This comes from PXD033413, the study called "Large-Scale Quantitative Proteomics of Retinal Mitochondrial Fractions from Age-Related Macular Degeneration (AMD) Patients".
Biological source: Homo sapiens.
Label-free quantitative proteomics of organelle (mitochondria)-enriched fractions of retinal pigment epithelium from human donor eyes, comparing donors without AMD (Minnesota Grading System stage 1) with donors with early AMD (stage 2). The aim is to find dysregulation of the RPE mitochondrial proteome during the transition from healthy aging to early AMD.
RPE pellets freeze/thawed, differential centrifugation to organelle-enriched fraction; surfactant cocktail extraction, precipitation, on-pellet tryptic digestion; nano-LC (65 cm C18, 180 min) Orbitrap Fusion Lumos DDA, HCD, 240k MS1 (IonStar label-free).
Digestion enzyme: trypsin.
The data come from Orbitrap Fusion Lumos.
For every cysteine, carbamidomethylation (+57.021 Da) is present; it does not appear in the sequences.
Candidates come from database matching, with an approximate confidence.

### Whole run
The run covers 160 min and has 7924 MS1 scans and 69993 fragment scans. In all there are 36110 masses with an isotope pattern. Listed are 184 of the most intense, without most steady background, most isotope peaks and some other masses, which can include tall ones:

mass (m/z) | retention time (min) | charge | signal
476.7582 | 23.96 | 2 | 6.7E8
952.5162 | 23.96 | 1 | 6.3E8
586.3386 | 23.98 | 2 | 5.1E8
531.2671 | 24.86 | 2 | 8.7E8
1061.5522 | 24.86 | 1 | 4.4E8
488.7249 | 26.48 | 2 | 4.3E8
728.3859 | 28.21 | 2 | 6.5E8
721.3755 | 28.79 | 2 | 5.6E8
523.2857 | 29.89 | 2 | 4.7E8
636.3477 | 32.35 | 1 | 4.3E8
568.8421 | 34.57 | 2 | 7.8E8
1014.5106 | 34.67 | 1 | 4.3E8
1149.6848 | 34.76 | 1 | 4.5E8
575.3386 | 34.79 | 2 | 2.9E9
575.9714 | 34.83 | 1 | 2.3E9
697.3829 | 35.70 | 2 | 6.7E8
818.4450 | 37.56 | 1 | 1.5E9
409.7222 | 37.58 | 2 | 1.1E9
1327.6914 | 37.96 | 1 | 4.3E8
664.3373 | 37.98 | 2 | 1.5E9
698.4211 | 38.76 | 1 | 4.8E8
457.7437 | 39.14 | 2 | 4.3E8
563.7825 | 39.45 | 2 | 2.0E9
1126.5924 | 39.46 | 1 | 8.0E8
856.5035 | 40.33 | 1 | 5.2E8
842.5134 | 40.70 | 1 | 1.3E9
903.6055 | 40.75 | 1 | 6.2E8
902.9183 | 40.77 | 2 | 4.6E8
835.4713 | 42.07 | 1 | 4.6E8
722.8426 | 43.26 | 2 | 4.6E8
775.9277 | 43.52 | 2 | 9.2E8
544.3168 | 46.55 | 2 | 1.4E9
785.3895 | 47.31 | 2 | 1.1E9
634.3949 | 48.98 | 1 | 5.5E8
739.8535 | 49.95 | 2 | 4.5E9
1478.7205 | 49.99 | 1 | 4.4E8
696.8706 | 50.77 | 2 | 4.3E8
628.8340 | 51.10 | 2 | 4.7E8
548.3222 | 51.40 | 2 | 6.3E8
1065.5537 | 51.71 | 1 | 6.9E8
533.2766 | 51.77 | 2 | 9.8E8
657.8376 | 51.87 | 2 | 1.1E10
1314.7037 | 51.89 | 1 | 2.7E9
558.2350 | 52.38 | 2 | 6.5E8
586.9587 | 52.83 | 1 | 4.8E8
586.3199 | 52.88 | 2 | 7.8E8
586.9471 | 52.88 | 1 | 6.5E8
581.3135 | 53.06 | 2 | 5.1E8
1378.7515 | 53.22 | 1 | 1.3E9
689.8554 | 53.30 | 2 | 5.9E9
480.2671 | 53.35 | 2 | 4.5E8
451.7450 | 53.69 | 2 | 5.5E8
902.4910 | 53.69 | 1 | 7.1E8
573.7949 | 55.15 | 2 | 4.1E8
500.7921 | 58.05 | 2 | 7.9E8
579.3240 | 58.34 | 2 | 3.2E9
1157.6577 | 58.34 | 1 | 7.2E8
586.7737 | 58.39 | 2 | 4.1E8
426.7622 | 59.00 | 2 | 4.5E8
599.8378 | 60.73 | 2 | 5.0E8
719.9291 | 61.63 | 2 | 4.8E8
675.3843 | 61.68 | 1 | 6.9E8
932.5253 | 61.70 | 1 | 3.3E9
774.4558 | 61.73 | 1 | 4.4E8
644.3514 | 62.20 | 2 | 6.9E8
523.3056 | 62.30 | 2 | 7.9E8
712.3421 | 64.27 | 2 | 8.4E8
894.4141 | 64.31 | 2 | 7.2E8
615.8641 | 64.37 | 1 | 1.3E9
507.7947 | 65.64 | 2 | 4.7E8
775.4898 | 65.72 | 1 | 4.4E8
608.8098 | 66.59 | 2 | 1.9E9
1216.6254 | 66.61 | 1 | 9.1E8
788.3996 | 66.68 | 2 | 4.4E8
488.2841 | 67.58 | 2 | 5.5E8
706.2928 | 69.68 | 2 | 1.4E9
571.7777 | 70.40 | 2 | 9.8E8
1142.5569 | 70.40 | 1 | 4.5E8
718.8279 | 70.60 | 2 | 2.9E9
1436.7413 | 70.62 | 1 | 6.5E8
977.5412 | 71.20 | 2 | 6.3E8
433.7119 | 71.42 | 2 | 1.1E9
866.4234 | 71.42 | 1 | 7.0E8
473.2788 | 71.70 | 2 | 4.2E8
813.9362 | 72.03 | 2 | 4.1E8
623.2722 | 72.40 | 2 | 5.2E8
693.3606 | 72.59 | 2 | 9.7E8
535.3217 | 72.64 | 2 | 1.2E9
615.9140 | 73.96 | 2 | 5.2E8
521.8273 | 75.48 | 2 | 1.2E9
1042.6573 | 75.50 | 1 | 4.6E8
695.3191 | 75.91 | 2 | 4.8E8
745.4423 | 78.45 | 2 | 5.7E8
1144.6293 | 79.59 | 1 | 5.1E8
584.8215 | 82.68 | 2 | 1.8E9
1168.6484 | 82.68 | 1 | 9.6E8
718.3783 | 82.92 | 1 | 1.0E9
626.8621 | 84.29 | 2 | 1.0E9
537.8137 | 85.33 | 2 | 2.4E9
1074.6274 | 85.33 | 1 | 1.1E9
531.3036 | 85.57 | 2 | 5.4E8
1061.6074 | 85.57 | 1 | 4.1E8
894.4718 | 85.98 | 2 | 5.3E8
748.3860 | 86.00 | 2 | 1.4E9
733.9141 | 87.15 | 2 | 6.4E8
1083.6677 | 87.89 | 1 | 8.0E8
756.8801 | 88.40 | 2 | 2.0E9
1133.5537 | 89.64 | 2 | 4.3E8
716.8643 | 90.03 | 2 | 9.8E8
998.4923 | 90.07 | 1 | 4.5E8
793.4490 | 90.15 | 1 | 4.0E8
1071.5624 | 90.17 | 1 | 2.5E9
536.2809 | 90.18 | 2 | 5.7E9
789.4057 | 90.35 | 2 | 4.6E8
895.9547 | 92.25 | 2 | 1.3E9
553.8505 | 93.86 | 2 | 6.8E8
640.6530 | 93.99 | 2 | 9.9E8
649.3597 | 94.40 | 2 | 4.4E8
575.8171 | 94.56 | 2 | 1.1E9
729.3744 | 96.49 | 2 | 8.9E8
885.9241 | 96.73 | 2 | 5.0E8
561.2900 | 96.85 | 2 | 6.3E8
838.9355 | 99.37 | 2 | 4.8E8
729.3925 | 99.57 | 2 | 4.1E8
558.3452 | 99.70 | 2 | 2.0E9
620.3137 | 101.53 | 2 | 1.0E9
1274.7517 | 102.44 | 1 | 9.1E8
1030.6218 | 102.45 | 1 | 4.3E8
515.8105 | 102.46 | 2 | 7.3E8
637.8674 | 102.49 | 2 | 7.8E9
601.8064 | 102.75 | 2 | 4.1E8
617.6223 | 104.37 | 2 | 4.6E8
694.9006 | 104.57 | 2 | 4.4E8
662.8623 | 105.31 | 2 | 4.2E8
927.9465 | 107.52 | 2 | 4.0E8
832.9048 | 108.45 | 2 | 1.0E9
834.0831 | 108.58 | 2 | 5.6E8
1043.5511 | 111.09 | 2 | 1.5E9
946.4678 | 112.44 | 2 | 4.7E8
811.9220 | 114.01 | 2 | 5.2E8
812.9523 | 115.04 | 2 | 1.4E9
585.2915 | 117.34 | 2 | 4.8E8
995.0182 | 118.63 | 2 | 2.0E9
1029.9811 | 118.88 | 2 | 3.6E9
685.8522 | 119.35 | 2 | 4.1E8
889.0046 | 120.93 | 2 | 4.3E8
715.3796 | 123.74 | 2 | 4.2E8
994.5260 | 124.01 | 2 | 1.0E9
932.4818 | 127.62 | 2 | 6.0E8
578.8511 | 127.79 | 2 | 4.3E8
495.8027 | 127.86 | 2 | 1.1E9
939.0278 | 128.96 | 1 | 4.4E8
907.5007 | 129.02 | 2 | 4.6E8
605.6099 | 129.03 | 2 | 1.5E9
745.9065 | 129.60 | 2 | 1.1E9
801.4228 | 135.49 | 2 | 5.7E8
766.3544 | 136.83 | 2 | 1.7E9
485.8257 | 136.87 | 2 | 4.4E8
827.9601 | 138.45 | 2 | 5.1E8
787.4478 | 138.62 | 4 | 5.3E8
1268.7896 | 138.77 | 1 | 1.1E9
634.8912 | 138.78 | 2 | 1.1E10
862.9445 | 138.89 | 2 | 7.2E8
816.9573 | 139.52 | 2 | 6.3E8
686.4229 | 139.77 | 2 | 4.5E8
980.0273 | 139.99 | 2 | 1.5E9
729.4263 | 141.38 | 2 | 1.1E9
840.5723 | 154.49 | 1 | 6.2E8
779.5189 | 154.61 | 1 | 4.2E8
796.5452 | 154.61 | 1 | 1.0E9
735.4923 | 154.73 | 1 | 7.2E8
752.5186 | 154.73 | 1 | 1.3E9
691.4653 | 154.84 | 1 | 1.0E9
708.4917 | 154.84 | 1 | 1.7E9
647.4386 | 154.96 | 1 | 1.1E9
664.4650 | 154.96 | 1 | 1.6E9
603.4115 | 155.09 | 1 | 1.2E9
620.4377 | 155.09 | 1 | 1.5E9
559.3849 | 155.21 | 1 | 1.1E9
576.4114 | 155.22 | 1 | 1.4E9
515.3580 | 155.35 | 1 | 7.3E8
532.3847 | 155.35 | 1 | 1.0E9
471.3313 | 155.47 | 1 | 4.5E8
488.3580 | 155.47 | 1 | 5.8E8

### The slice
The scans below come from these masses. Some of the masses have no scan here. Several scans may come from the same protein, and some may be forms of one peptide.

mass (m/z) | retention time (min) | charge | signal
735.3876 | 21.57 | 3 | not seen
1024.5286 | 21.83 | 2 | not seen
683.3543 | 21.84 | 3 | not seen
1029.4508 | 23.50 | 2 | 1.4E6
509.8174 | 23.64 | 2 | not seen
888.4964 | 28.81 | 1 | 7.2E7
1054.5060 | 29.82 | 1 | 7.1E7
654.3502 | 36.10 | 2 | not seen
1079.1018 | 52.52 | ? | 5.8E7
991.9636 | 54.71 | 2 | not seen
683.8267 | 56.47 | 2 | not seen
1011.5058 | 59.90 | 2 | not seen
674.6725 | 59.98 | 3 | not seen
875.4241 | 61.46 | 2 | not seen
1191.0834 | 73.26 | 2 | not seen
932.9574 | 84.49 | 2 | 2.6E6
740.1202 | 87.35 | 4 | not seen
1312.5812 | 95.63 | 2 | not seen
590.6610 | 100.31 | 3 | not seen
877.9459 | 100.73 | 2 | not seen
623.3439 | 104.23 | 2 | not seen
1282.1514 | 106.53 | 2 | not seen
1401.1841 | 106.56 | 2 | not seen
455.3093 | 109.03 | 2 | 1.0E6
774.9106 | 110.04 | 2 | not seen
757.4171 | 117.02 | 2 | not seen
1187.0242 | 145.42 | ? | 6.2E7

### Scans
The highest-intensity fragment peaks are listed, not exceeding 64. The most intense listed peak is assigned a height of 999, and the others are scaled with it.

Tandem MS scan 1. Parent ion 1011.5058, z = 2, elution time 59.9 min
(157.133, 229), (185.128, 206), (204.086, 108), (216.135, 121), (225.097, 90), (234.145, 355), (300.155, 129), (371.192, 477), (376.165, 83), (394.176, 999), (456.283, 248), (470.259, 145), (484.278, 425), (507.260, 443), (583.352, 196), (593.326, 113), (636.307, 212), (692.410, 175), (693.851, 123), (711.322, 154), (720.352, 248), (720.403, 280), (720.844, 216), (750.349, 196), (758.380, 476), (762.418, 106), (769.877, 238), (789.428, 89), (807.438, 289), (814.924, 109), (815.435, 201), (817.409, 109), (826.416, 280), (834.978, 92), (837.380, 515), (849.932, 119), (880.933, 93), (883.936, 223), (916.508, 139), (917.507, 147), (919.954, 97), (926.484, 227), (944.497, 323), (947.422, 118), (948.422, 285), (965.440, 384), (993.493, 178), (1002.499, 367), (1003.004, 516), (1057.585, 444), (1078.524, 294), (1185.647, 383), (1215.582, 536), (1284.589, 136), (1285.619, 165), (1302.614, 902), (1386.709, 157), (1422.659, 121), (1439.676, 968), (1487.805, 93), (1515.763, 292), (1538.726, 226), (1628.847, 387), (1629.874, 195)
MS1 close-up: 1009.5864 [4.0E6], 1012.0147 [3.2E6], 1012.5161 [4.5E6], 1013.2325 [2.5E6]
Annotation: [(234.145, "y(2) +SK"), (394.176, "y(3) +C"), (507.260, "y(4) +L"), (636.307, "y(5) +E"), (750.349, "y(6) +N"), (837.380, "y(7) +S"), (965.440, "y(8) +Q"), (1078.524, "y(9) +I"), (1215.582, "y(10) +H"), (1302.614, "y(11) +S"), (1439.676, "y(12) +H"), (720.352, "y(12)++"), (1538.726, "y(13) +V"), (769.877, "y(13)++"), (826.416, "y(14)++ +L"), (883.936, "y(15)++ +D"), (185.128, "b(2) +AL"), (371.192, "b(4) +AD"), (484.278, "b(5) +L"), (583.352, "b(6) +V"), (720.403, "b(7) +H"), (807.438, "b(8) +S"), (944.497, "b(9) +H"), (1057.585, "b(10) +I"), (1185.647, "b(11) +Q"), (593.326, "b(11)++"), (1386.709, "b(13) +SN"), (1515.763, "b(14) +E"), (758.380, "b(14)++"), (1628.847, "b(15) +L"), (814.924, "b(15)++"), (216.135, "y(2)-H2O"), (376.165, "y(3)-H2O"), (947.422, "y(8)-H2O"), (948.422, "y(8)-NH3"), (1284.589, "y(11)-H2O"), (1422.659, "y(12)-NH3"), (817.409, "y(14)-H2O++"), (789.428, "b(8)-H2O"), (926.484, "b(9)-H2O"), (157.133, "a(2)"), (456.283, "a(5)"), (692.410, "a(7)"), (916.508, "a(9)"), (1002.499, "prec-H2O++"), (1003.004, "prec-NH3++"), (225.097, "int. HS"), (300.155, "int. LAD"), (917.507, "a(9) isotope")]
Proposed sequence: ALADLVHSHIQSNELCSK
Match probability: 99%
Also possible: none in contention
Source protein: Ferrochelatase, mitochondrial (FECH, P22830)

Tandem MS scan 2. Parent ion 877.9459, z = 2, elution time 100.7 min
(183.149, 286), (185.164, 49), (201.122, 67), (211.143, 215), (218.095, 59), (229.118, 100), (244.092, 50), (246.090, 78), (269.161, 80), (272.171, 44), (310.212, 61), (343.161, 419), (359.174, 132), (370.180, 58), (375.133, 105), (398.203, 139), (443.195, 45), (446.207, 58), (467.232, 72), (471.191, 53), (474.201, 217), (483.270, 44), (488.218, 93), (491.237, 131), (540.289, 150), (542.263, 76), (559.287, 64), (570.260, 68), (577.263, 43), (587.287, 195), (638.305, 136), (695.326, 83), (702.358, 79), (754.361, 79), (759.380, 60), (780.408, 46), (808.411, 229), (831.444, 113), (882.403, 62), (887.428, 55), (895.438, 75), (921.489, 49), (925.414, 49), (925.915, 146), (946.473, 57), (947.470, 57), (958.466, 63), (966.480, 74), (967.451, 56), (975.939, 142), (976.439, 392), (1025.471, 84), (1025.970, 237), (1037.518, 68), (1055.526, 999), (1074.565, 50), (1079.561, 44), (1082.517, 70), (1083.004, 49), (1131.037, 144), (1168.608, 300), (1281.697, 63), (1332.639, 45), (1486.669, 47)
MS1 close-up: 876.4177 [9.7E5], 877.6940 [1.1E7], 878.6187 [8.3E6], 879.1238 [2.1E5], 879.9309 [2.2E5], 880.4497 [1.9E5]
Annotation: [(702.358, "y(7)"), (759.380, "y(8) +G"), (887.428, "y(9) +Q"), (958.466, "y(10) +A"), (1055.526, "y(11) +P"), (1168.608, "y(12) +I"), (1281.697, "y(13) +I"), (229.118, "b(2) +VE"), (343.161, "b(3) +N"), (474.201, "b(4) +M"), (587.287, "b(5) +I"), (1037.518, "y(11)-H2O"), (570.260, "b(5)-NH3"), (201.122, "a(2)"), (446.207, "a(4)"), (559.287, "a(5)"), (359.174, "int. NMI"), (375.133, "int. ENM"), (488.218, "int. ENMI"), (491.237, "int. PAQGH"), (638.305, "int. PAQGHF")]
Proposed sequence: VENMIIPAQGHFGISAA
Match probability: 99%
Also possible: none in contention
Source protein: Protein ERGIC-53 (LMAN1, P49257)

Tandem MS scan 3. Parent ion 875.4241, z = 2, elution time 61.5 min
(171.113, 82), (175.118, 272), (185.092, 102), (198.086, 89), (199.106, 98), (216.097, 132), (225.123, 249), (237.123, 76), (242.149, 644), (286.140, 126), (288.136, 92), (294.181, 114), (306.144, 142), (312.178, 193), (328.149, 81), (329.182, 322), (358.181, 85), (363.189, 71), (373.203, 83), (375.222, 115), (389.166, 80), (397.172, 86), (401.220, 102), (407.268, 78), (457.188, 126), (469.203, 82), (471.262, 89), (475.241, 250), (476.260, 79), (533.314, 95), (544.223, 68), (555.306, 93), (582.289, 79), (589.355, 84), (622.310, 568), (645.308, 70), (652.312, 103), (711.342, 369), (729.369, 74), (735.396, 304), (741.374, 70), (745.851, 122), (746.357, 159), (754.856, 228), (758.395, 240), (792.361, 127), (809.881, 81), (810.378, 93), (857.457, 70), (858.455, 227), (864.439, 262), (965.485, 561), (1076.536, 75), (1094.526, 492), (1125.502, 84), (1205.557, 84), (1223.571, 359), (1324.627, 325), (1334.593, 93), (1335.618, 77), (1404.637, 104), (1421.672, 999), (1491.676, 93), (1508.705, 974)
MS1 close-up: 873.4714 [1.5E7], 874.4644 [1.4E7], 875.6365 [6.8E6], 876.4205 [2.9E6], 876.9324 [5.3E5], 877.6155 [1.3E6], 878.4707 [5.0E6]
Annotation: [(175.118, "y(1) +R"), (312.178, "y(2) +H"), (475.241, "y(3) +Y"), (622.310, "y(4) +F"), (735.396, "y(5) +I"), (864.439, "y(6) +E"), (965.485, "y(7) +T"), (1094.526, "y(8) +E"), (1223.571, "y(9) +E"), (1324.627, "y(10) +T"), (1421.672, "y(11) +P"), (711.342, "y(11)++"), (1508.705, "y(12) +S"), (754.856, "y(12)++"), (242.149, "b(2) +IQ"), (329.182, "b(3) +S"), (1205.557, "y(9)-H2O"), (1404.637, "y(11)-NH3"), (1491.676, "y(12)-NH3"), (745.851, "y(12)-H2O++"), (809.881, "y(13)-H2O++"), (810.378, "y(13)-NH3++"), (225.123, "b(2)-NH3"), (171.113, "int. PT-CO"), (185.092, "int. SP"), (198.086, "int. QS-H2O"), (199.106, "int. PT"), (216.097, "int. QS"), (286.140, "int. SPT"), (328.149, "int. PTE"), (746.357, "y(12)-H2O++ isotope")]
Proposed sequence: IQSPTEETEIFYHR
Match probability: 99%
Also possible: none in contention
Source protein: Sideroflexin-4 (SFXN4, Q6P4A7)

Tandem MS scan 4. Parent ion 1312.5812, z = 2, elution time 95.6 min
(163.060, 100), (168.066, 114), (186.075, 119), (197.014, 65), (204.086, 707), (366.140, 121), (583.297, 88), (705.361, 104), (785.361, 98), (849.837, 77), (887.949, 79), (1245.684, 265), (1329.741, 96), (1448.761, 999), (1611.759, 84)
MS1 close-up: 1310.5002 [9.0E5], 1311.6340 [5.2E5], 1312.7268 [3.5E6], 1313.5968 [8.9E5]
Annotation: none
Proposed sequence: unassigned

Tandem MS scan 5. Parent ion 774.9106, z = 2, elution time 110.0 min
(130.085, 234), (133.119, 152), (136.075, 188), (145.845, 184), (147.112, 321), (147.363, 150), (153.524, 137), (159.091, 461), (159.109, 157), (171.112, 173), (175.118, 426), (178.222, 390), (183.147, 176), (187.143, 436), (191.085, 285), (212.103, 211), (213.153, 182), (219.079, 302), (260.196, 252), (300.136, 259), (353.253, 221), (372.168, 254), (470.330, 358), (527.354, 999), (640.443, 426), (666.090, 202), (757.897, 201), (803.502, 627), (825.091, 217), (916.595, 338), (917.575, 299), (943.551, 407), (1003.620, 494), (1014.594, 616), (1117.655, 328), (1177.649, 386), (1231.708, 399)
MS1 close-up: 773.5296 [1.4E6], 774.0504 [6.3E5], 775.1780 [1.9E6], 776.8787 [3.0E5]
Annotation: [(175.118, "y(1) +R"), (943.551, "y(8)"), (1014.594, "y(9) +A"), (1177.649, "y(10) +Y"), (372.168, "b(3) +WGQ"), (136.075, "imm Y"), (159.091, "imm W")]
Proposed sequence: WGQYASDVQLILR
Match probability: 90%
Also possible: none in contention
Source protein: Ras association domain-containing protein 8 (RASSF8, Q8NHQ8)

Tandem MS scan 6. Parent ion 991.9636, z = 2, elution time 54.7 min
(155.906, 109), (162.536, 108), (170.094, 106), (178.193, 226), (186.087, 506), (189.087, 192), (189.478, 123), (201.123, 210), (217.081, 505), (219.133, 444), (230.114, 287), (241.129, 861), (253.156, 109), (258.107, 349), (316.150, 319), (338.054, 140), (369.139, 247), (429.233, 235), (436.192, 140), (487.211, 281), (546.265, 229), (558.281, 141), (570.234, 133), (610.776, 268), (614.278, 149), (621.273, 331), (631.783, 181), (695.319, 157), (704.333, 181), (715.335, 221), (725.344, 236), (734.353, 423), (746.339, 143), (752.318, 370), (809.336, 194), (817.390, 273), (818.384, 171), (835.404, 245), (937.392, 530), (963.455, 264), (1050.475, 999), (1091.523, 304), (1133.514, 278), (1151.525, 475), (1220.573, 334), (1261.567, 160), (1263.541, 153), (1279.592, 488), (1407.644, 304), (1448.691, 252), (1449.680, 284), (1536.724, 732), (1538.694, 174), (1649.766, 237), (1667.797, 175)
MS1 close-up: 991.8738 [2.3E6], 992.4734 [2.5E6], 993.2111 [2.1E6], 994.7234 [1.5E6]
Annotation: [(219.133, "y(2) +TV"), (963.455, "y(18)++"), (186.087, "b(3) +GAG"), (752.318, "b(8)"), (809.336, "b(9) +G"), (937.392, "b(10) +Q"), (1050.475, "b(11) +I"), (1151.525, "b(12) +T"), (1279.592, "b(13) +Q"), (1407.644, "b(14) +Q"), (1649.766, "b(16) +EL"), (201.123, "y(2)-H2O"), (316.150, "y(3)-H2O"), (429.233, "y(4)-H2O"), (558.281, "y(5)-H2O"), (1536.724, "y(14)-NH3"), (1133.514, "b(12)-H2O"), (1261.567, "b(13)-H2O"), (631.783, "b(13)-NH3++"), (695.319, "b(14)-H2O++"), (189.087, "int. DT-CO"), (217.081, "int. DT"), (230.114, "int. TQ"), (258.107, "int. QE"), (436.192, "int. P(ox)GQH"), (487.211, "int. TQQE"), (621.273, "int. P(ox)GQHGQ")]
Proposed sequence: GAGMP(ox)GQHGQITQQELDTV
Match probability: 65%
Also possible: GAGM(ox)PGQHGQITQQELDTV (prob. 30%)
Too few site-determining ions to place the modification firmly.
Source protein: Protein ERGIC-53 (LMAN1, P49257)

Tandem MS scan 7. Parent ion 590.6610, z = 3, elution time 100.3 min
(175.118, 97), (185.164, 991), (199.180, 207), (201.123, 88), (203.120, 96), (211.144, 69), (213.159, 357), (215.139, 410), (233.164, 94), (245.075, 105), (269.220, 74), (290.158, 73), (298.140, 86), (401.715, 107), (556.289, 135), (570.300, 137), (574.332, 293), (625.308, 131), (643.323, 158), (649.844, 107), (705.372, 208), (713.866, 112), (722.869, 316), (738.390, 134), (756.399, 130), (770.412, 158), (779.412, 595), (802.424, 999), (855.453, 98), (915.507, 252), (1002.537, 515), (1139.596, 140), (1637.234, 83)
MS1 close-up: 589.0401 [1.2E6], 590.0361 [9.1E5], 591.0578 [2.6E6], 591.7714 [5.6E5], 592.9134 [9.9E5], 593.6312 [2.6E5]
Annotation: [(175.118, "y(1) +R"), (574.332, "y(5)"), (705.372, "y(6) +M"), (802.424, "y(7) +P"), (401.715, "y(7)++"), (915.507, "y(8) +L"), (1002.537, "y(9) +S"), (1139.596, "y(10) +H"), (570.300, "y(10)++"), (722.869, "y(13)++ +FSA"), (779.412, "y(14)++ +L"), (213.159, "b(2) +VI"), (713.866, "y(13)-H2O++"), (770.412, "y(14)-H2O++"), (185.164, "a(2)"), (201.123, "int. SL"), (211.144, "int. LP")]
Proposed sequence: VILFSAHSLPMSVVNR
Match probability: 99%
Also possible: none in contention
Source protein: Ferrochelatase, mitochondrial (FECH, P22830)

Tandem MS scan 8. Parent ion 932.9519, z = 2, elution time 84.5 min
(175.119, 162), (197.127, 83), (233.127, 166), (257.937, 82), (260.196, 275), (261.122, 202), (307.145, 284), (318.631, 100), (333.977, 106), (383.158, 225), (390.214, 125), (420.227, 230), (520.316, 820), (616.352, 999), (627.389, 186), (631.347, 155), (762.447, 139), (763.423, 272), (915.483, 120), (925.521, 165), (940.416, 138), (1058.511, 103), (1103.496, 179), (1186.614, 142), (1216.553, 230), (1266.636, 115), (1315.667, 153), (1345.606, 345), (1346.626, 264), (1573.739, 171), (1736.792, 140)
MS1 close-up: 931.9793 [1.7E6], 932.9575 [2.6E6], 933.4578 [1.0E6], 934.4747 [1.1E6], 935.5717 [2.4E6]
Annotation: [(260.196, "y(2) +LK"), (520.316, "y(4) +PY"), (762.447, "y(6) +LE"), (925.521, "y(7) +Y"), (1186.614, "y(9) +NF"), (1315.667, "y(10) +E"), (1573.739, "y(12) +EE"), (1736.792, "y(13) +Y"), (940.416, "b(7)"), (1103.496, "b(8) +Y"), (1216.553, "b(9) +L"), (1345.606, "b(10) +E"), (631.347, "y(5)-H2O")]
Proposed sequence: KYEEENFYLEPYLK
Match probability: 99%
Also possible: none in contention
Source protein: Cytochrome b-c1 complex subunit 7 (UQCRB, P14927)

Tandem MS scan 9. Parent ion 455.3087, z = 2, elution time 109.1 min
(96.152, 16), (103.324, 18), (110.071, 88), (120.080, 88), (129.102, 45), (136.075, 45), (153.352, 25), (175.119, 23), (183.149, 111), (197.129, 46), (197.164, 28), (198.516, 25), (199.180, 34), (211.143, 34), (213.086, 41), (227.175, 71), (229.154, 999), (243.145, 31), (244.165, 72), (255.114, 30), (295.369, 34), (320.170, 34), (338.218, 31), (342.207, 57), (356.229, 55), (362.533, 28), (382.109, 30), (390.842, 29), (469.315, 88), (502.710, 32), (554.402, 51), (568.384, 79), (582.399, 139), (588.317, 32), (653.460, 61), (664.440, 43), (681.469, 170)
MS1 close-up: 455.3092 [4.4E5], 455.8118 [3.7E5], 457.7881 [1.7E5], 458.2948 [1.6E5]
Annotation: [(229.154, "y(2) +PI"), (554.402, "y(5) +LLV"), (243.145, "b(2) +KN"), (356.229, "b(3) +I"), (469.315, "b(4) +L"), (582.399, "b(5) +L"), (681.469, "b(6) +V"), (211.143, "y(2)-H2O"), (338.218, "b(3)-H2O"), (664.440, "b(6)-NH3"), (197.129, "int. VP"), (199.180, "int. IL-CO"), (227.175, "int. IL")]
Proposed sequence: KNILLVPI
Match probability: 98%
Also possible: none in contention
Source protein: Ferrochelatase, mitochondrial (FECH, P22830)

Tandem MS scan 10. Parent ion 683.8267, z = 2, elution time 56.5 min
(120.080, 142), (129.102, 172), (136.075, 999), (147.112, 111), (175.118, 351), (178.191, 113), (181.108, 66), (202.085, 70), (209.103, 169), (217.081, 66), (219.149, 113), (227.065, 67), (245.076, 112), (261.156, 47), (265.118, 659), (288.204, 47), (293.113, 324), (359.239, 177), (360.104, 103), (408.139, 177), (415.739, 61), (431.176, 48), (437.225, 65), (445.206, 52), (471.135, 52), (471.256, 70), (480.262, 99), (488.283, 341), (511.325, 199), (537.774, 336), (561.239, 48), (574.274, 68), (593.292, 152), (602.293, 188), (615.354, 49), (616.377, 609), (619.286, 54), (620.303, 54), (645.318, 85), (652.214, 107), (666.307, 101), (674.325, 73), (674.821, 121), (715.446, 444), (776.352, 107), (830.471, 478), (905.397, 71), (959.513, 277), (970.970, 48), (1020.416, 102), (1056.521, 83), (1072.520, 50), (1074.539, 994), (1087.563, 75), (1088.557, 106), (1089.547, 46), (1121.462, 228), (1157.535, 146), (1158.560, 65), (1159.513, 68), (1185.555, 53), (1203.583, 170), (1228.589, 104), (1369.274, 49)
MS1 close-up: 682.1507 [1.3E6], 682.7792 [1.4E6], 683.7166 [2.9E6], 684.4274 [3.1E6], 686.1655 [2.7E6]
Annotation: [(175.118, "y(1) +R"), (288.204, "y(2) +I"), (359.239, "y(3) +A"), (488.283, "y(4) +E"), (616.377, "y(5) +K"), (715.446, "y(6) +V"), (830.471, "y(7) +D"), (415.739, "y(7)++"), (959.513, "y(8) +E"), (480.262, "y(8)++"), (1074.539, "y(9) +D"), (537.774, "y(9)++"), (1203.583, "y(10) +E"), (602.293, "y(10)++"), (293.113, "b(2) +YE"), (408.139, "b(3) +D"), (652.214, "b(5) +ED"), (471.256, "y(4)-NH3"), (1056.521, "y(9)-H2O"), (593.292, "y(10)-H2O++"), (265.118, "a(2)"), (674.821, "prec-H2O++"), (217.081, "int. ED-CO"), (227.065, "int. ED-H2O"), (245.076, "int. ED"), (360.104, "int. DED"), (136.075, "imm Y")]
Proposed sequence: YEDEDVKEAIR
Match probability: 99%
Also possible: none in contention
Source protein: Cytochrome b-c1 complex subunit 7 (UQCRB, P14927)

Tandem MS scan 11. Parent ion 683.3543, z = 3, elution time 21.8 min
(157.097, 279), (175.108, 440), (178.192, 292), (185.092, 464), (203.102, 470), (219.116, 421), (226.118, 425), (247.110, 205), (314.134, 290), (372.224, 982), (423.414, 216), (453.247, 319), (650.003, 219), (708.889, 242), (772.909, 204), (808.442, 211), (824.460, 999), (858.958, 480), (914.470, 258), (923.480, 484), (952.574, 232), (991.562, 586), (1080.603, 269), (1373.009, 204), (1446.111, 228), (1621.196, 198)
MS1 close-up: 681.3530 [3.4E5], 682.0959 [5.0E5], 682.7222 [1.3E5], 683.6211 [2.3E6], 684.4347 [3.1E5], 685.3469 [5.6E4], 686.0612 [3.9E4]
Annotation: [(372.224, "y(3) +PQK"), (824.460, "y(7)"), (1080.603, "y(10) +GAK"), (708.889, "y(13)++ +HAQ"), (772.909, "y(14)++ +Q"), (808.442, "y(15)++ +A"), (858.958, "y(16)++ +T"), (923.480, "y(17)++ +E"), (203.102, "b(2) +TT"), (914.470, "y(17)-H2O++"), (185.092, "b(2)-H2O"), (314.134, "b(3)-H2O"), (175.108, "a(2)"), (226.118, "int. PQ"), (453.247, "int. PQVQ")]
Proposed sequence: TTETAQHAQGAKPQVQPQK
Match probability: 99%
Also possible: none in contention
Source protein: Ferrochelatase, mitochondrial (FECH, P22830)

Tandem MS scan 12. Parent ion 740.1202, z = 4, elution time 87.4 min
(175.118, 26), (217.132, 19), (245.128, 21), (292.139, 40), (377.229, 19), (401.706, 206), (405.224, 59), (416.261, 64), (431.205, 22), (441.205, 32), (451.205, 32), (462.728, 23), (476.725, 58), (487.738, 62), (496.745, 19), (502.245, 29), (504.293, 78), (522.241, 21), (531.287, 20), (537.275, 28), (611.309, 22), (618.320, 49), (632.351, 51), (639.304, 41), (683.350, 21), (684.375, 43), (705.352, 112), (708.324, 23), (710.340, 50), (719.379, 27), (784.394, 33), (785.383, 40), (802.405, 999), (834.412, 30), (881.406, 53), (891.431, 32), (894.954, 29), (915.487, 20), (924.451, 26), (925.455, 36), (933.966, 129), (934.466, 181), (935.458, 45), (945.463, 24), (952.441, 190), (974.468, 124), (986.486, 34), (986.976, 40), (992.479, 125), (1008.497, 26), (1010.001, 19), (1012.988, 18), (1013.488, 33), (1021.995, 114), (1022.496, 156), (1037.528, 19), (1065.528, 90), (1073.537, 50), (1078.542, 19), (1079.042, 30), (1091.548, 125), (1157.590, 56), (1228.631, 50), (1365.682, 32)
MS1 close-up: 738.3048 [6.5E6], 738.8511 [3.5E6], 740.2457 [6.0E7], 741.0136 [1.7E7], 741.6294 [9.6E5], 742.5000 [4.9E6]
Annotation: [(175.118, "y(1) +R"), (416.261, "y(3) +QI"), (531.287, "y(4) +D"), (618.320, "y(5) +S"), (705.352, "y(6) +S"), (802.405, "y(7) +P"), (401.706, "y(7)++"), (915.487, "y(8) +I"), (1157.590, "y(11) +GNA"), (1228.631, "y(12) +A"), (1365.682, "y(13) +H"), (683.350, "y(13)++"), (933.966, "y(17)++"), (292.139, "b(3) +GPH"), (405.224, "b(4) +L"), (504.293, "b(5) +V"), (632.351, "b(6) +Q"), (719.379, "b(7) +S"), (834.412, "b(8) +D"), (891.431, "b(9) +G"), (992.479, "b(10) +T"), (496.745, "b(10)++"), (1091.548, "b(11) +V"), (1021.995, "b(20)++"), (1078.542, "b(21)++ +I"), (784.394, "y(7)-H2O"), (785.383, "y(7)-NH3"), (925.455, "y(17)-NH3++"), (974.468, "b(10)-H2O"), (487.738, "b(10)-H2O++"), (1073.537, "b(11)-H2O"), (537.275, "b(11)-H2O++"), (1012.988, "b(20)-H2O++"), (1013.488, "b(20)-NH3++"), (377.229, "a(4)"), (986.486, "prec+++"), (217.132, "int. PF-CO"), (245.128, "int. PF"), (431.205, "int. PFW"), (502.245, "int. PFWA"), (639.304, "int. PFWAH"), (710.340, "int. PFWAHA"), (934.466, "y(17)++ isotope"), (1022.496, "b(20)++ isotope"), (1079.042, "b(21)++ isotope")]
Proposed sequence: GPHLVQSDGTVPFWAHAGNAIPSSDQIR
Match probability: 99%
Also possible: none in contention
Source protein: Protein ERGIC-53 (LMAN1, P49257)

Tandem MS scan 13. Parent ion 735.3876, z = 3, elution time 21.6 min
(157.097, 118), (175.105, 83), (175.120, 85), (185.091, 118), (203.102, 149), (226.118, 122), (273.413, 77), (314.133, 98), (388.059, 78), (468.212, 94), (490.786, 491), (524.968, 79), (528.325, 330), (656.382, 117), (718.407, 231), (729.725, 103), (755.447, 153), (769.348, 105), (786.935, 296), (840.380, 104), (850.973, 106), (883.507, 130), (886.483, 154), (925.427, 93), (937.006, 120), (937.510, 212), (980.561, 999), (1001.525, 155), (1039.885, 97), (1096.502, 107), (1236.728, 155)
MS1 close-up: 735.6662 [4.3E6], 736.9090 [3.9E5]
Relative to scan 11, the neutral mass is about 156.10 Da heavier. The peaks in common include scan 11's b(2). Shifted by that mass, divided by the ion's charge: scan 11's y(3) to 528.325 (y(4) here), y(7) to 980.561 (y(8) here), y(10) to 1236.728 (y(11) here), y(13)++ to 786.935 (y(14)++ here), y(14)++ to 850.973 (y(15)++ here).
Annotation: [(175.120, "y(1) +R"), (528.325, "y(4) +PQK"), (656.382, "y(5) +Q"), (755.447, "y(6) +V"), (883.507, "y(7) +Q"), (980.561, "y(8) +P"), (490.786, "y(8)++"), (1236.728, "y(11) +GAK"), (718.407, "y(13)++ +AQ"), (786.935, "y(14)++ +H"), (850.973, "y(15)++ +Q"), (886.483, "y(16)++ +A"), (937.006, "y(17)++ +T"), (1001.525, "y(18)++ +E"), (203.102, "b(2) +TT"), (769.348, "b(7)"), (840.380, "b(8) +A"), (1096.502, "b(11) +QGA"), (185.091, "b(2)-H2O"), (314.133, "b(3)-H2O"), (175.105, "a(2)"), (226.118, "int. PQ"), (937.510, "y(17)++ isotope")]
Proposed sequence: TTETAQHAQGAKPQVQPQKR
Match probability: 99%
Also possible: none in contention
Source protein: Ferrochelatase, mitochondrial (FECH, P22830)

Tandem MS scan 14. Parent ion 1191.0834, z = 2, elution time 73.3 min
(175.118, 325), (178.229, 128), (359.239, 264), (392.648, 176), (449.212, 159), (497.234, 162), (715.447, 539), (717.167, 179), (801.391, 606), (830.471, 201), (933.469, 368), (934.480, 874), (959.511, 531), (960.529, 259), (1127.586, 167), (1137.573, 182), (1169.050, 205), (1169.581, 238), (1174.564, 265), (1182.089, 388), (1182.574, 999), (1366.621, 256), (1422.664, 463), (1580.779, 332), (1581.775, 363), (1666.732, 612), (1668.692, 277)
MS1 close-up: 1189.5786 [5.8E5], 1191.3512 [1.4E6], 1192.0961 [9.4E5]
Relative to scan 10, this peptide measures about 1014.51 Da heavier. Recurring here: scan 10's y(1), y(3), y(6), y(7) and y(8). Moved by the same mass: scan 10's b(3) to 1422.664 (b(12) here), b(5) to 1666.732 (b(14) here).
Annotation: [(175.118, "y(1) +R"), (359.239, "y(3) +AI"), (715.447, "y(6) +VKE"), (830.471, "y(7) +D"), (959.511, "y(8) +E"), (1580.779, "y(13)"), (801.391, "b(7)"), (1422.664, "b(12)"), (1666.732, "b(14) +ED"), (1182.089, "prec-H2O++"), (1182.574, "prec-NH3++"), (1581.775, "y(13) isotope")]
Proposed sequence: LGLMRDDTIYEDEDVKEAIR
Match probability: 90%
Also possible: none in contention
Source protein: Cytochrome b-c1 complex subunit 7 (UQCRB, P14927)

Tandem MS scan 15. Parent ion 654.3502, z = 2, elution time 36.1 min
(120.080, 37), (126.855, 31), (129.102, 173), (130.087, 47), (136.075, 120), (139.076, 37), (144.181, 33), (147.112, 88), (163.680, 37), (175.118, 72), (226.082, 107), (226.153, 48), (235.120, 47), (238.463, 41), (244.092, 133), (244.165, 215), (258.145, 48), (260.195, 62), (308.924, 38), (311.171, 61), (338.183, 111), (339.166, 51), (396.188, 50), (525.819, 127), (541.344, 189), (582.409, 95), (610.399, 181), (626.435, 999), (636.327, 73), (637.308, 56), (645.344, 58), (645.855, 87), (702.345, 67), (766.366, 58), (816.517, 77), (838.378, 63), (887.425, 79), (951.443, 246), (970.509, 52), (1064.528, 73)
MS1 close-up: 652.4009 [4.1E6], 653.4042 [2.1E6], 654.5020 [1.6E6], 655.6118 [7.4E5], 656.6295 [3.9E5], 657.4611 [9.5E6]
Annotation: [(147.112, "y(1) +K"), (244.165, "y(2) +P"), (970.509, "y(9)"), (338.183, "b(3) +TVH"), (838.378, "b(8)"), (951.443, "b(9) +L"), (1064.528, "b(10) +I"), (129.102, "y(1)-H2O"), (130.087, "y(1)-NH3"), (226.153, "y(2)-H2O"), (645.344, "prec-H2O++")]
Proposed sequence: TVHPDSSNLIPK
Match probability: 80%
Also possible: none in contention
Source protein: Sideroflexin-4 (SFXN4, Q6P4A7), if the peptide is right

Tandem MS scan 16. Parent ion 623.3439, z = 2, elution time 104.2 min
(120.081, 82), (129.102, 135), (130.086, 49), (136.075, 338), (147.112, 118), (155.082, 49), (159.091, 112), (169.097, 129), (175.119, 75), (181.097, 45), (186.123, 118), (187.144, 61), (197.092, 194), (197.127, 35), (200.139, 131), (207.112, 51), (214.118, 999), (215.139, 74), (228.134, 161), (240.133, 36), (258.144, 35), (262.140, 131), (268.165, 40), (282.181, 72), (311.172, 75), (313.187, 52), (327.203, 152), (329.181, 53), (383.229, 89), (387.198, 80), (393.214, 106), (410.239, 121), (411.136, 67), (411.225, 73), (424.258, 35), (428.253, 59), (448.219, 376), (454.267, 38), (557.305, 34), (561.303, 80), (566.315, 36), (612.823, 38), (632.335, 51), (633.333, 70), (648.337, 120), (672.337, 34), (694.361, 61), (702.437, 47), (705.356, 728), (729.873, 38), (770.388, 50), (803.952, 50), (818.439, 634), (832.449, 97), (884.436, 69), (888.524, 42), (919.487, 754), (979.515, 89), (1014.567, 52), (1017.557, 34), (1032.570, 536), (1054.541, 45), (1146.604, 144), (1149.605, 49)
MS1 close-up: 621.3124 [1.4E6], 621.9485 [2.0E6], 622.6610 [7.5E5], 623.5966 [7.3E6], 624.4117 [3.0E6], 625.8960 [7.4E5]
Annotation: [(147.112, "y(1) +K"), (262.140, "y(2) +D"), (448.219, "y(3) +W"), (561.303, "y(4) +I"), (648.337, "y(5) +S"), (705.356, "y(6) +G"), (818.439, "y(7) +L"), (919.487, "y(8) +T"), (1032.570, "y(9) +L"), (1146.604, "y(10) +N"), (214.118, "b(2) +VN"), (327.203, "b(3) +L"), (428.253, "b(4) +T"), (129.102, "y(1)-H2O"), (130.086, "y(1)-NH3"), (1014.567, "y(9)-H2O"), (197.092, "b(2)-NH3"), (410.239, "b(4)-H2O"), (411.225, "b(4)-NH3"), (186.123, "a(2)"), (187.144, "int. LT-CO"), (197.127, "int. LT-H2O"), (200.139, "int. NL-CO"), (215.139, "int. LT"), (228.134, "int. NL"), (240.133, "int. LGS-H2O"), (258.144, "int. LGS"), (311.172, "int. NLT-H2O"), (329.181, "int. NLT"), (159.091, "imm W")]
Proposed sequence: VNLTLGSIWDK
Match probability: 99%
Also possible: none in contention
Source protein: Isoform 2 of Neutral alpha-glucosidase AB (GANAB, Q14697-2)
Likely also present: YCGKPYTYAYGLGLNHFVPDR (4+, m/z 623.55): y(1) 175.119, y(3) 387.198, y(5) 633.333, y(6) 770.388, y(7) 884.436, y(9) 1054.541

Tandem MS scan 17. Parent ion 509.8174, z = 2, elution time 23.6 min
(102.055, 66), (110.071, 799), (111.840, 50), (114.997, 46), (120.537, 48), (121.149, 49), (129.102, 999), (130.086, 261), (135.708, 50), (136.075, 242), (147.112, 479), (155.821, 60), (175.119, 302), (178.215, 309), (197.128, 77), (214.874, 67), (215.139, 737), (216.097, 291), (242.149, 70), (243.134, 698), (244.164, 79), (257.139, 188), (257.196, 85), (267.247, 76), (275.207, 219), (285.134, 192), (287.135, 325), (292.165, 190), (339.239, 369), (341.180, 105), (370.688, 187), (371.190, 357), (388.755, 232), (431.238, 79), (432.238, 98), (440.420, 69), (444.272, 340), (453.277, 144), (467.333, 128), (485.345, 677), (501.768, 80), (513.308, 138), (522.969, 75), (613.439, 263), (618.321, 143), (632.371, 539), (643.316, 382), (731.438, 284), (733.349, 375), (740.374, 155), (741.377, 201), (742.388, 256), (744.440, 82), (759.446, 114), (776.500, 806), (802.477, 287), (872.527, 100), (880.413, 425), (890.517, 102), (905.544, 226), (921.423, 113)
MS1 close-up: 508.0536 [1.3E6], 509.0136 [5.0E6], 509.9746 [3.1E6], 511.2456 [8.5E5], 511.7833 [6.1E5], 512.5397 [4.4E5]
Annotation: [(147.112, "y(1) +K"), (275.207, "y(2) +K"), (485.345, "y(4) +PI"), (613.439, "y(5) +K"), (776.500, "y(6) +Y"), (388.755, "y(6)++"), (905.544, "y(7) +E"), (453.277, "y(7)++"), (243.134, "b(2) +LE"), (872.527, "b(7)"), (129.102, "y(1)-H2O"), (130.086, "y(1)-NH3"), (257.196, "y(2)-H2O"), (467.333, "y(4)-H2O"), (444.272, "y(7)-H2O++"), (215.139, "a(2)"), (339.239, "int. KPI"), (102.055, "imm E"), (136.075, "imm Y")]
Proposed sequence: LEYKPIKK
Match probability: 99%
Also possible: none in contention
Source protein: Pyruvate carboxylase, mitochondrial (PC, P11498)

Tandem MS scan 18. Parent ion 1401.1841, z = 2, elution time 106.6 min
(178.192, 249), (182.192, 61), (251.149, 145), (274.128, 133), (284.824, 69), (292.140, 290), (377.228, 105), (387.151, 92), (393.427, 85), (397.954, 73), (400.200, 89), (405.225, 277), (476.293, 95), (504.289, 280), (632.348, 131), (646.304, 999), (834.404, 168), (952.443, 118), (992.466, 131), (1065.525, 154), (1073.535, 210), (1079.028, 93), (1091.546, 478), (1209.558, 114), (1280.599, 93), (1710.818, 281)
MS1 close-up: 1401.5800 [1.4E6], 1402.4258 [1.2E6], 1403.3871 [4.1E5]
Against scan 12, the neutral mass is about 156.10 Da lighter. Shared peaks include scan 12's b(3), b(4), b(5), b(6), b(8), b(10) and b(11). Moved by the same mass: that scan's y(7) to 646.304 (y(6) here).
Annotation: [(646.304, "y(6)"), (1280.599, "y(13)"), (1710.818, "y(16) +PFW"), (292.140, "b(3) +GPH"), (405.225, "b(4) +L"), (504.289, "b(5) +V"), (632.348, "b(6) +Q"), (834.404, "b(8) +SD"), (992.466, "b(10) +GT"), (1091.546, "b(11) +V"), (274.128, "b(3)-H2O"), (1073.535, "b(11)-H2O"), (377.228, "a(4)"), (476.293, "a(5)"), (251.149, "int. HL"), (387.151, "int. PSSD")]
Proposed sequence: GPHLVQSDGTVPFWAHAGNAIPSSDQI
Match probability: 90%
Also possible: none in contention
Source protein: Protein ERGIC-53 (LMAN1, P49257)

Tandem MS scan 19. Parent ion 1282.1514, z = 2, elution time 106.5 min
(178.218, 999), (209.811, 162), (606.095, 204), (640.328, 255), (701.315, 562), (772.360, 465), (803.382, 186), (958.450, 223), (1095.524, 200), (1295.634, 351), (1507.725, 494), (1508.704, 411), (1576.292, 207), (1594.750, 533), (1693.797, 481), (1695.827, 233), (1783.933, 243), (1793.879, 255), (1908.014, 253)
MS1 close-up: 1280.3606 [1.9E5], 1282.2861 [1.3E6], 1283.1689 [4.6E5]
Annotation: [(701.315, "y(6)"), (772.360, "y(7) +A"), (958.450, "y(9) +SV"), (1095.524, "y(10) +H"), (1295.634, "y(12) +SI"), (1507.725, "y(14) +PD"), (1594.750, "y(15) +S"), (1693.797, "y(16) +V"), (640.328, "b(7)-H2O")]
Proposed sequence: SLAEGLSLVVSPDSIHSVAPENEGR
Match probability: 90%
Also possible: none in contention
Source protein: Transmembrane protein 43 (TMEM43, Q9BTV4)

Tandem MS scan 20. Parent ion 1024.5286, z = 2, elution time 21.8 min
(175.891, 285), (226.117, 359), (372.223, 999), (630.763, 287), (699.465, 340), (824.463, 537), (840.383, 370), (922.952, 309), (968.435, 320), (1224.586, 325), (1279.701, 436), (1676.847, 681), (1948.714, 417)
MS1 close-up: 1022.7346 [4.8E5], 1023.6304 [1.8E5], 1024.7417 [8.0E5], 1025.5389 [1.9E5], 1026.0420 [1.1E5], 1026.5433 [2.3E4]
Compared with scan 13, this peptide measures about 156.10 Da lighter. Recurring here: scan 13's b(8). Moved by the same mass: scan 13's y(4) to 372.223 (y(3) here), y(8) to 824.463 (y(7) here).
Annotation: [(372.223, "y(3) +PQK"), (824.463, "y(7)"), (1279.701, "y(12)"), (840.383, "b(8)"), (968.435, "b(9) +Q"), (1224.586, "b(12) +GAK"), (1676.847, "b(16)"), (226.117, "int. PQ")]
Proposed sequence: TTETAQHAQGAKPQVQPQK
Match probability: 90%
Also possible: none in contention
Source protein: Ferrochelatase, mitochondrial (FECH, P22830)

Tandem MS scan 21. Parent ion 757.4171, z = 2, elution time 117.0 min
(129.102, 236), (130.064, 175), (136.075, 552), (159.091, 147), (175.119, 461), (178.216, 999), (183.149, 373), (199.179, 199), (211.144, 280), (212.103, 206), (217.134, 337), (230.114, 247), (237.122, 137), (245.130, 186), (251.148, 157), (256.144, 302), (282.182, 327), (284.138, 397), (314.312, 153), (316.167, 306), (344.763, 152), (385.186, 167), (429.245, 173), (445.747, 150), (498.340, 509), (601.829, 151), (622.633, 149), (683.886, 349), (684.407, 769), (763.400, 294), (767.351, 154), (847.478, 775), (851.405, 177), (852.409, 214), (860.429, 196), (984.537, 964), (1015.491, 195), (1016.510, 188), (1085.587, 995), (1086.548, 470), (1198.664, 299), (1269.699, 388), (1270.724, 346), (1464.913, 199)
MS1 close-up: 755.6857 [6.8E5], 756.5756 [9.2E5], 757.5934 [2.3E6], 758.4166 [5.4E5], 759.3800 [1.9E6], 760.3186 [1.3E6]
Annotation: [(175.119, "y(1) +R"), (498.340, "y(4) +PLI"), (684.407, "y(5) +W"), (847.478, "y(6) +Y"), (984.537, "y(7) +H"), (1085.587, "y(8) +T"), (1198.664, "y(9) +L"), (1269.699, "y(10) +A"), (683.886, "y(11)++ +P"), (245.130, "b(2) +FP"), (316.167, "b(3) +A"), (429.245, "b(4) +L"), (1016.510, "b(8)"), (217.134, "a(2)"), (183.149, "int. PL-CO"), (211.144, "int. PL"), (256.144, "int. WP-CO"), (282.182, "int. PAL"), (284.138, "int. WP"), (136.075, "imm Y"), (159.091, "imm W")]
Proposed sequence: FPALTHYWPLIR
Match probability: 99%
Also possible: none in contention
Source protein: Mineralization regulator ANKH (ANKH, Q9HCJ1)

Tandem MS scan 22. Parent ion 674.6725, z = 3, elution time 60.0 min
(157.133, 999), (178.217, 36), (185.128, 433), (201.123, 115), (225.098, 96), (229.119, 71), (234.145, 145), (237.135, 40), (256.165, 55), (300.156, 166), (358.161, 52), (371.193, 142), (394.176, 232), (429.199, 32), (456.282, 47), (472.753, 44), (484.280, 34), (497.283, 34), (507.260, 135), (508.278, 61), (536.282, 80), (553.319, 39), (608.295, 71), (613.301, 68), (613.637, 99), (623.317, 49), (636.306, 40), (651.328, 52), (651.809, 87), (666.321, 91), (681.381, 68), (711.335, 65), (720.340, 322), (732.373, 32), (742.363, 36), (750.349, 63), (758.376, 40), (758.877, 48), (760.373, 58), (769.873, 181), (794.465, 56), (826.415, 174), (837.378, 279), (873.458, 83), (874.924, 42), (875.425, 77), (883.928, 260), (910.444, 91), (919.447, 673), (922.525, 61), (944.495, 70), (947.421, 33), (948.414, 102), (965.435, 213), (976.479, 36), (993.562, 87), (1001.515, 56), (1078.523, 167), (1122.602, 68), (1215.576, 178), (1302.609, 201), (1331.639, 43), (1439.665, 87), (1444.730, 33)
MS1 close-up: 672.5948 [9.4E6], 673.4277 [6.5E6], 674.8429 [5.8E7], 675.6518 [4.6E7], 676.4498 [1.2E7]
Same neutral mass as scan 1, at another charge and at about the same time. Recurring here: that scan's y(9), y(10), y(11), y(12), y(12)++, y(13)++, y(14)++ and y(15)++.
Annotation: [(234.145, "y(2) +SK"), (394.176, "y(3) +C"), (507.260, "y(4) +L"), (636.306, "y(5) +E"), (750.349, "y(6) +N"), (837.378, "y(7) +S"), (965.435, "y(8) +Q"), (1078.523, "y(9) +I"), (1215.576, "y(10) +H"), (608.295, "y(10)++"), (1302.609, "y(11) +S"), (651.809, "y(11)++"), (1439.665, "y(12) +H"), (720.340, "y(12)++"), (769.873, "y(13)++ +V"), (826.415, "y(14)++ +L"), (883.928, "y(15)++ +D"), (919.447, "y(16)++ +A"), (613.301, "y(16)+++"), (185.128, "b(2) +AL"), (256.165, "b(3) +A"), (371.193, "b(4) +D"), (484.280, "b(5) +L"), (944.495, "b(9)"), (472.753, "b(9)++"), (758.376, "b(14)++"), (947.421, "y(8)-H2O"), (948.414, "y(8)-NH3"), (711.335, "y(12)-H2O++"), (874.924, "y(15)-H2O++"), (910.444, "y(16)-H2O++"), (157.133, "a(2)"), (456.282, "a(5)"), (201.123, "int. DL-CO"), (225.098, "int. HS"), (229.119, "int. DL"), (237.135, "int. VH"), (300.156, "int. LAD"), (613.637, "y(16)+++ isotope"), (758.877, "b(14)++ isotope"), (875.425, "y(15)-H2O++ isotope")]
Proposed sequence: ALADLVHSHIQSNELCSK
Match probability: 99%
Also possible: none in contention
Source protein: Ferrochelatase, mitochondrial (FECH, P22830)

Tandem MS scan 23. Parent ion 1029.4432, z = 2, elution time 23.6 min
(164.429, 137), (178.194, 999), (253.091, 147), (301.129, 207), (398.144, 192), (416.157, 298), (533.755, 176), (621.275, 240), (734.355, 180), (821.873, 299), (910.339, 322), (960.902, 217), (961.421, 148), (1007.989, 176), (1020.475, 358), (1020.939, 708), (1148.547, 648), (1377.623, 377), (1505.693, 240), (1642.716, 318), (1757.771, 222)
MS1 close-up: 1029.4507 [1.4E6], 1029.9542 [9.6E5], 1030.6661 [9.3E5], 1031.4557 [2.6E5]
Annotation: [(621.275, "y(5)"), (734.355, "y(6) +L"), (1020.475, "y(9) +SQA"), (1148.547, "y(11) +GA"), (1377.623, "y(13) +ND"), (1505.693, "y(14) +Q"), (1642.716, "y(15) +H"), (821.873, "y(15)++"), (1757.771, "y(16) +D"), (960.902, "y(17)++ +Y"), (301.129, "b(2) +HY"), (416.157, "b(3) +D"), (910.339, "b(7)"), (398.144, "b(3)-H2O"), (1020.939, "prec-NH3++"), (253.091, "int. DH")]
Proposed sequence: HYDHQNDGASQALASCQR
Match probability: 99%
Also possible: none in contention
Source protein: Protein ERGIC-53 (LMAN1, P49257)

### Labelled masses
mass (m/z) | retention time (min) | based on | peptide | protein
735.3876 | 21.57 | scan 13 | TTETAQHAQGAKPQVQPQKR | FECH
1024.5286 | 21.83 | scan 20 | TTETAQHAQGAKPQVQPQK | FECH
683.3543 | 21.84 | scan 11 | TTETAQHAQGAKPQVQPQK | FECH
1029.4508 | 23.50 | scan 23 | HYDHQNDGASQALASCQR | LMAN1
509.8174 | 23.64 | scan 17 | LEYKPIKK | PC
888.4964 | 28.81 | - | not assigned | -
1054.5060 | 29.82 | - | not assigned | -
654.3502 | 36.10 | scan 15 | TVHPDSSNLIPK (uncertain) | SFXN4, if the peptide is right
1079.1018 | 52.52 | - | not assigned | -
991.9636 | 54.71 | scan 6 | GAGMP(ox)GQHGQITQQELDTV (site uncertain) | LMAN1
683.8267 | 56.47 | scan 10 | YEDEDVKEAIR | UQCRB
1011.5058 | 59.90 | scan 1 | ALADLVHSHIQSNELCSK | FECH
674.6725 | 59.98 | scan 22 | ALADLVHSHIQSNELCSK | FECH
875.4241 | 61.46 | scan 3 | IQSPTEETEIFYHR | SFXN4
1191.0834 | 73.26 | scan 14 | LGLMRDDTIYEDEDVKEAIR | UQCRB
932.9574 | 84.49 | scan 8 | KYEEENFYLEPYLK | UQCRB
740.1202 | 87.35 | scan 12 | GPHLVQSDGTVPFWAHAGNAIPSSDQIR | LMAN1
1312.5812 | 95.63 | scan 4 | not assigned | -
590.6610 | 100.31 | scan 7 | VILFSAHSLPMSVVNR | FECH
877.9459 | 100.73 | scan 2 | VENMIIPAQGHFGISAA | LMAN1
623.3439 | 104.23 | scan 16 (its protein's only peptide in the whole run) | VNLTLGSIWDK | GANAB (rests on one peptide)
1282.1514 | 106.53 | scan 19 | SLAEGLSLVVSPDSIHSVAPENEGR | TMEM43
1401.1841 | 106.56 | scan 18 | GPHLVQSDGTVPFWAHAGNAIPSSDQI | LMAN1
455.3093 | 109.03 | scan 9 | KNILLVPI | FECH
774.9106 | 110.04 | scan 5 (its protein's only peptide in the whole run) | WGQYASDVQLILR | RASSF8 (rests on one peptide)
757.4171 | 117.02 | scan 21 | FPALTHYWPLIR | ANKH
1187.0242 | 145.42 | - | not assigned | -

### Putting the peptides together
- Scans 1, 7, 9, 11, 13, 20 and 22: 5 peptides of Ferrochelatase, mitochondrial (FECH, P22830). These scans cover residues 46-65, 257-272, 328-335 and 380-397 of its 423 residues.
- Scans 2, 6, 12, 18 and 23: 5 peptides of Protein ERGIC-53 (LMAN1, P49257). These scans cover residues 54-81, 175-192, 233-249 and 374-392 of its 510 residues.
- Scans 8, 10 and 14: 3 peptides of Cytochrome b-c1 complex subunit 7 (UQCRB, P14927). These scans cover residues 30-49 and 83-96 of its 111 residues.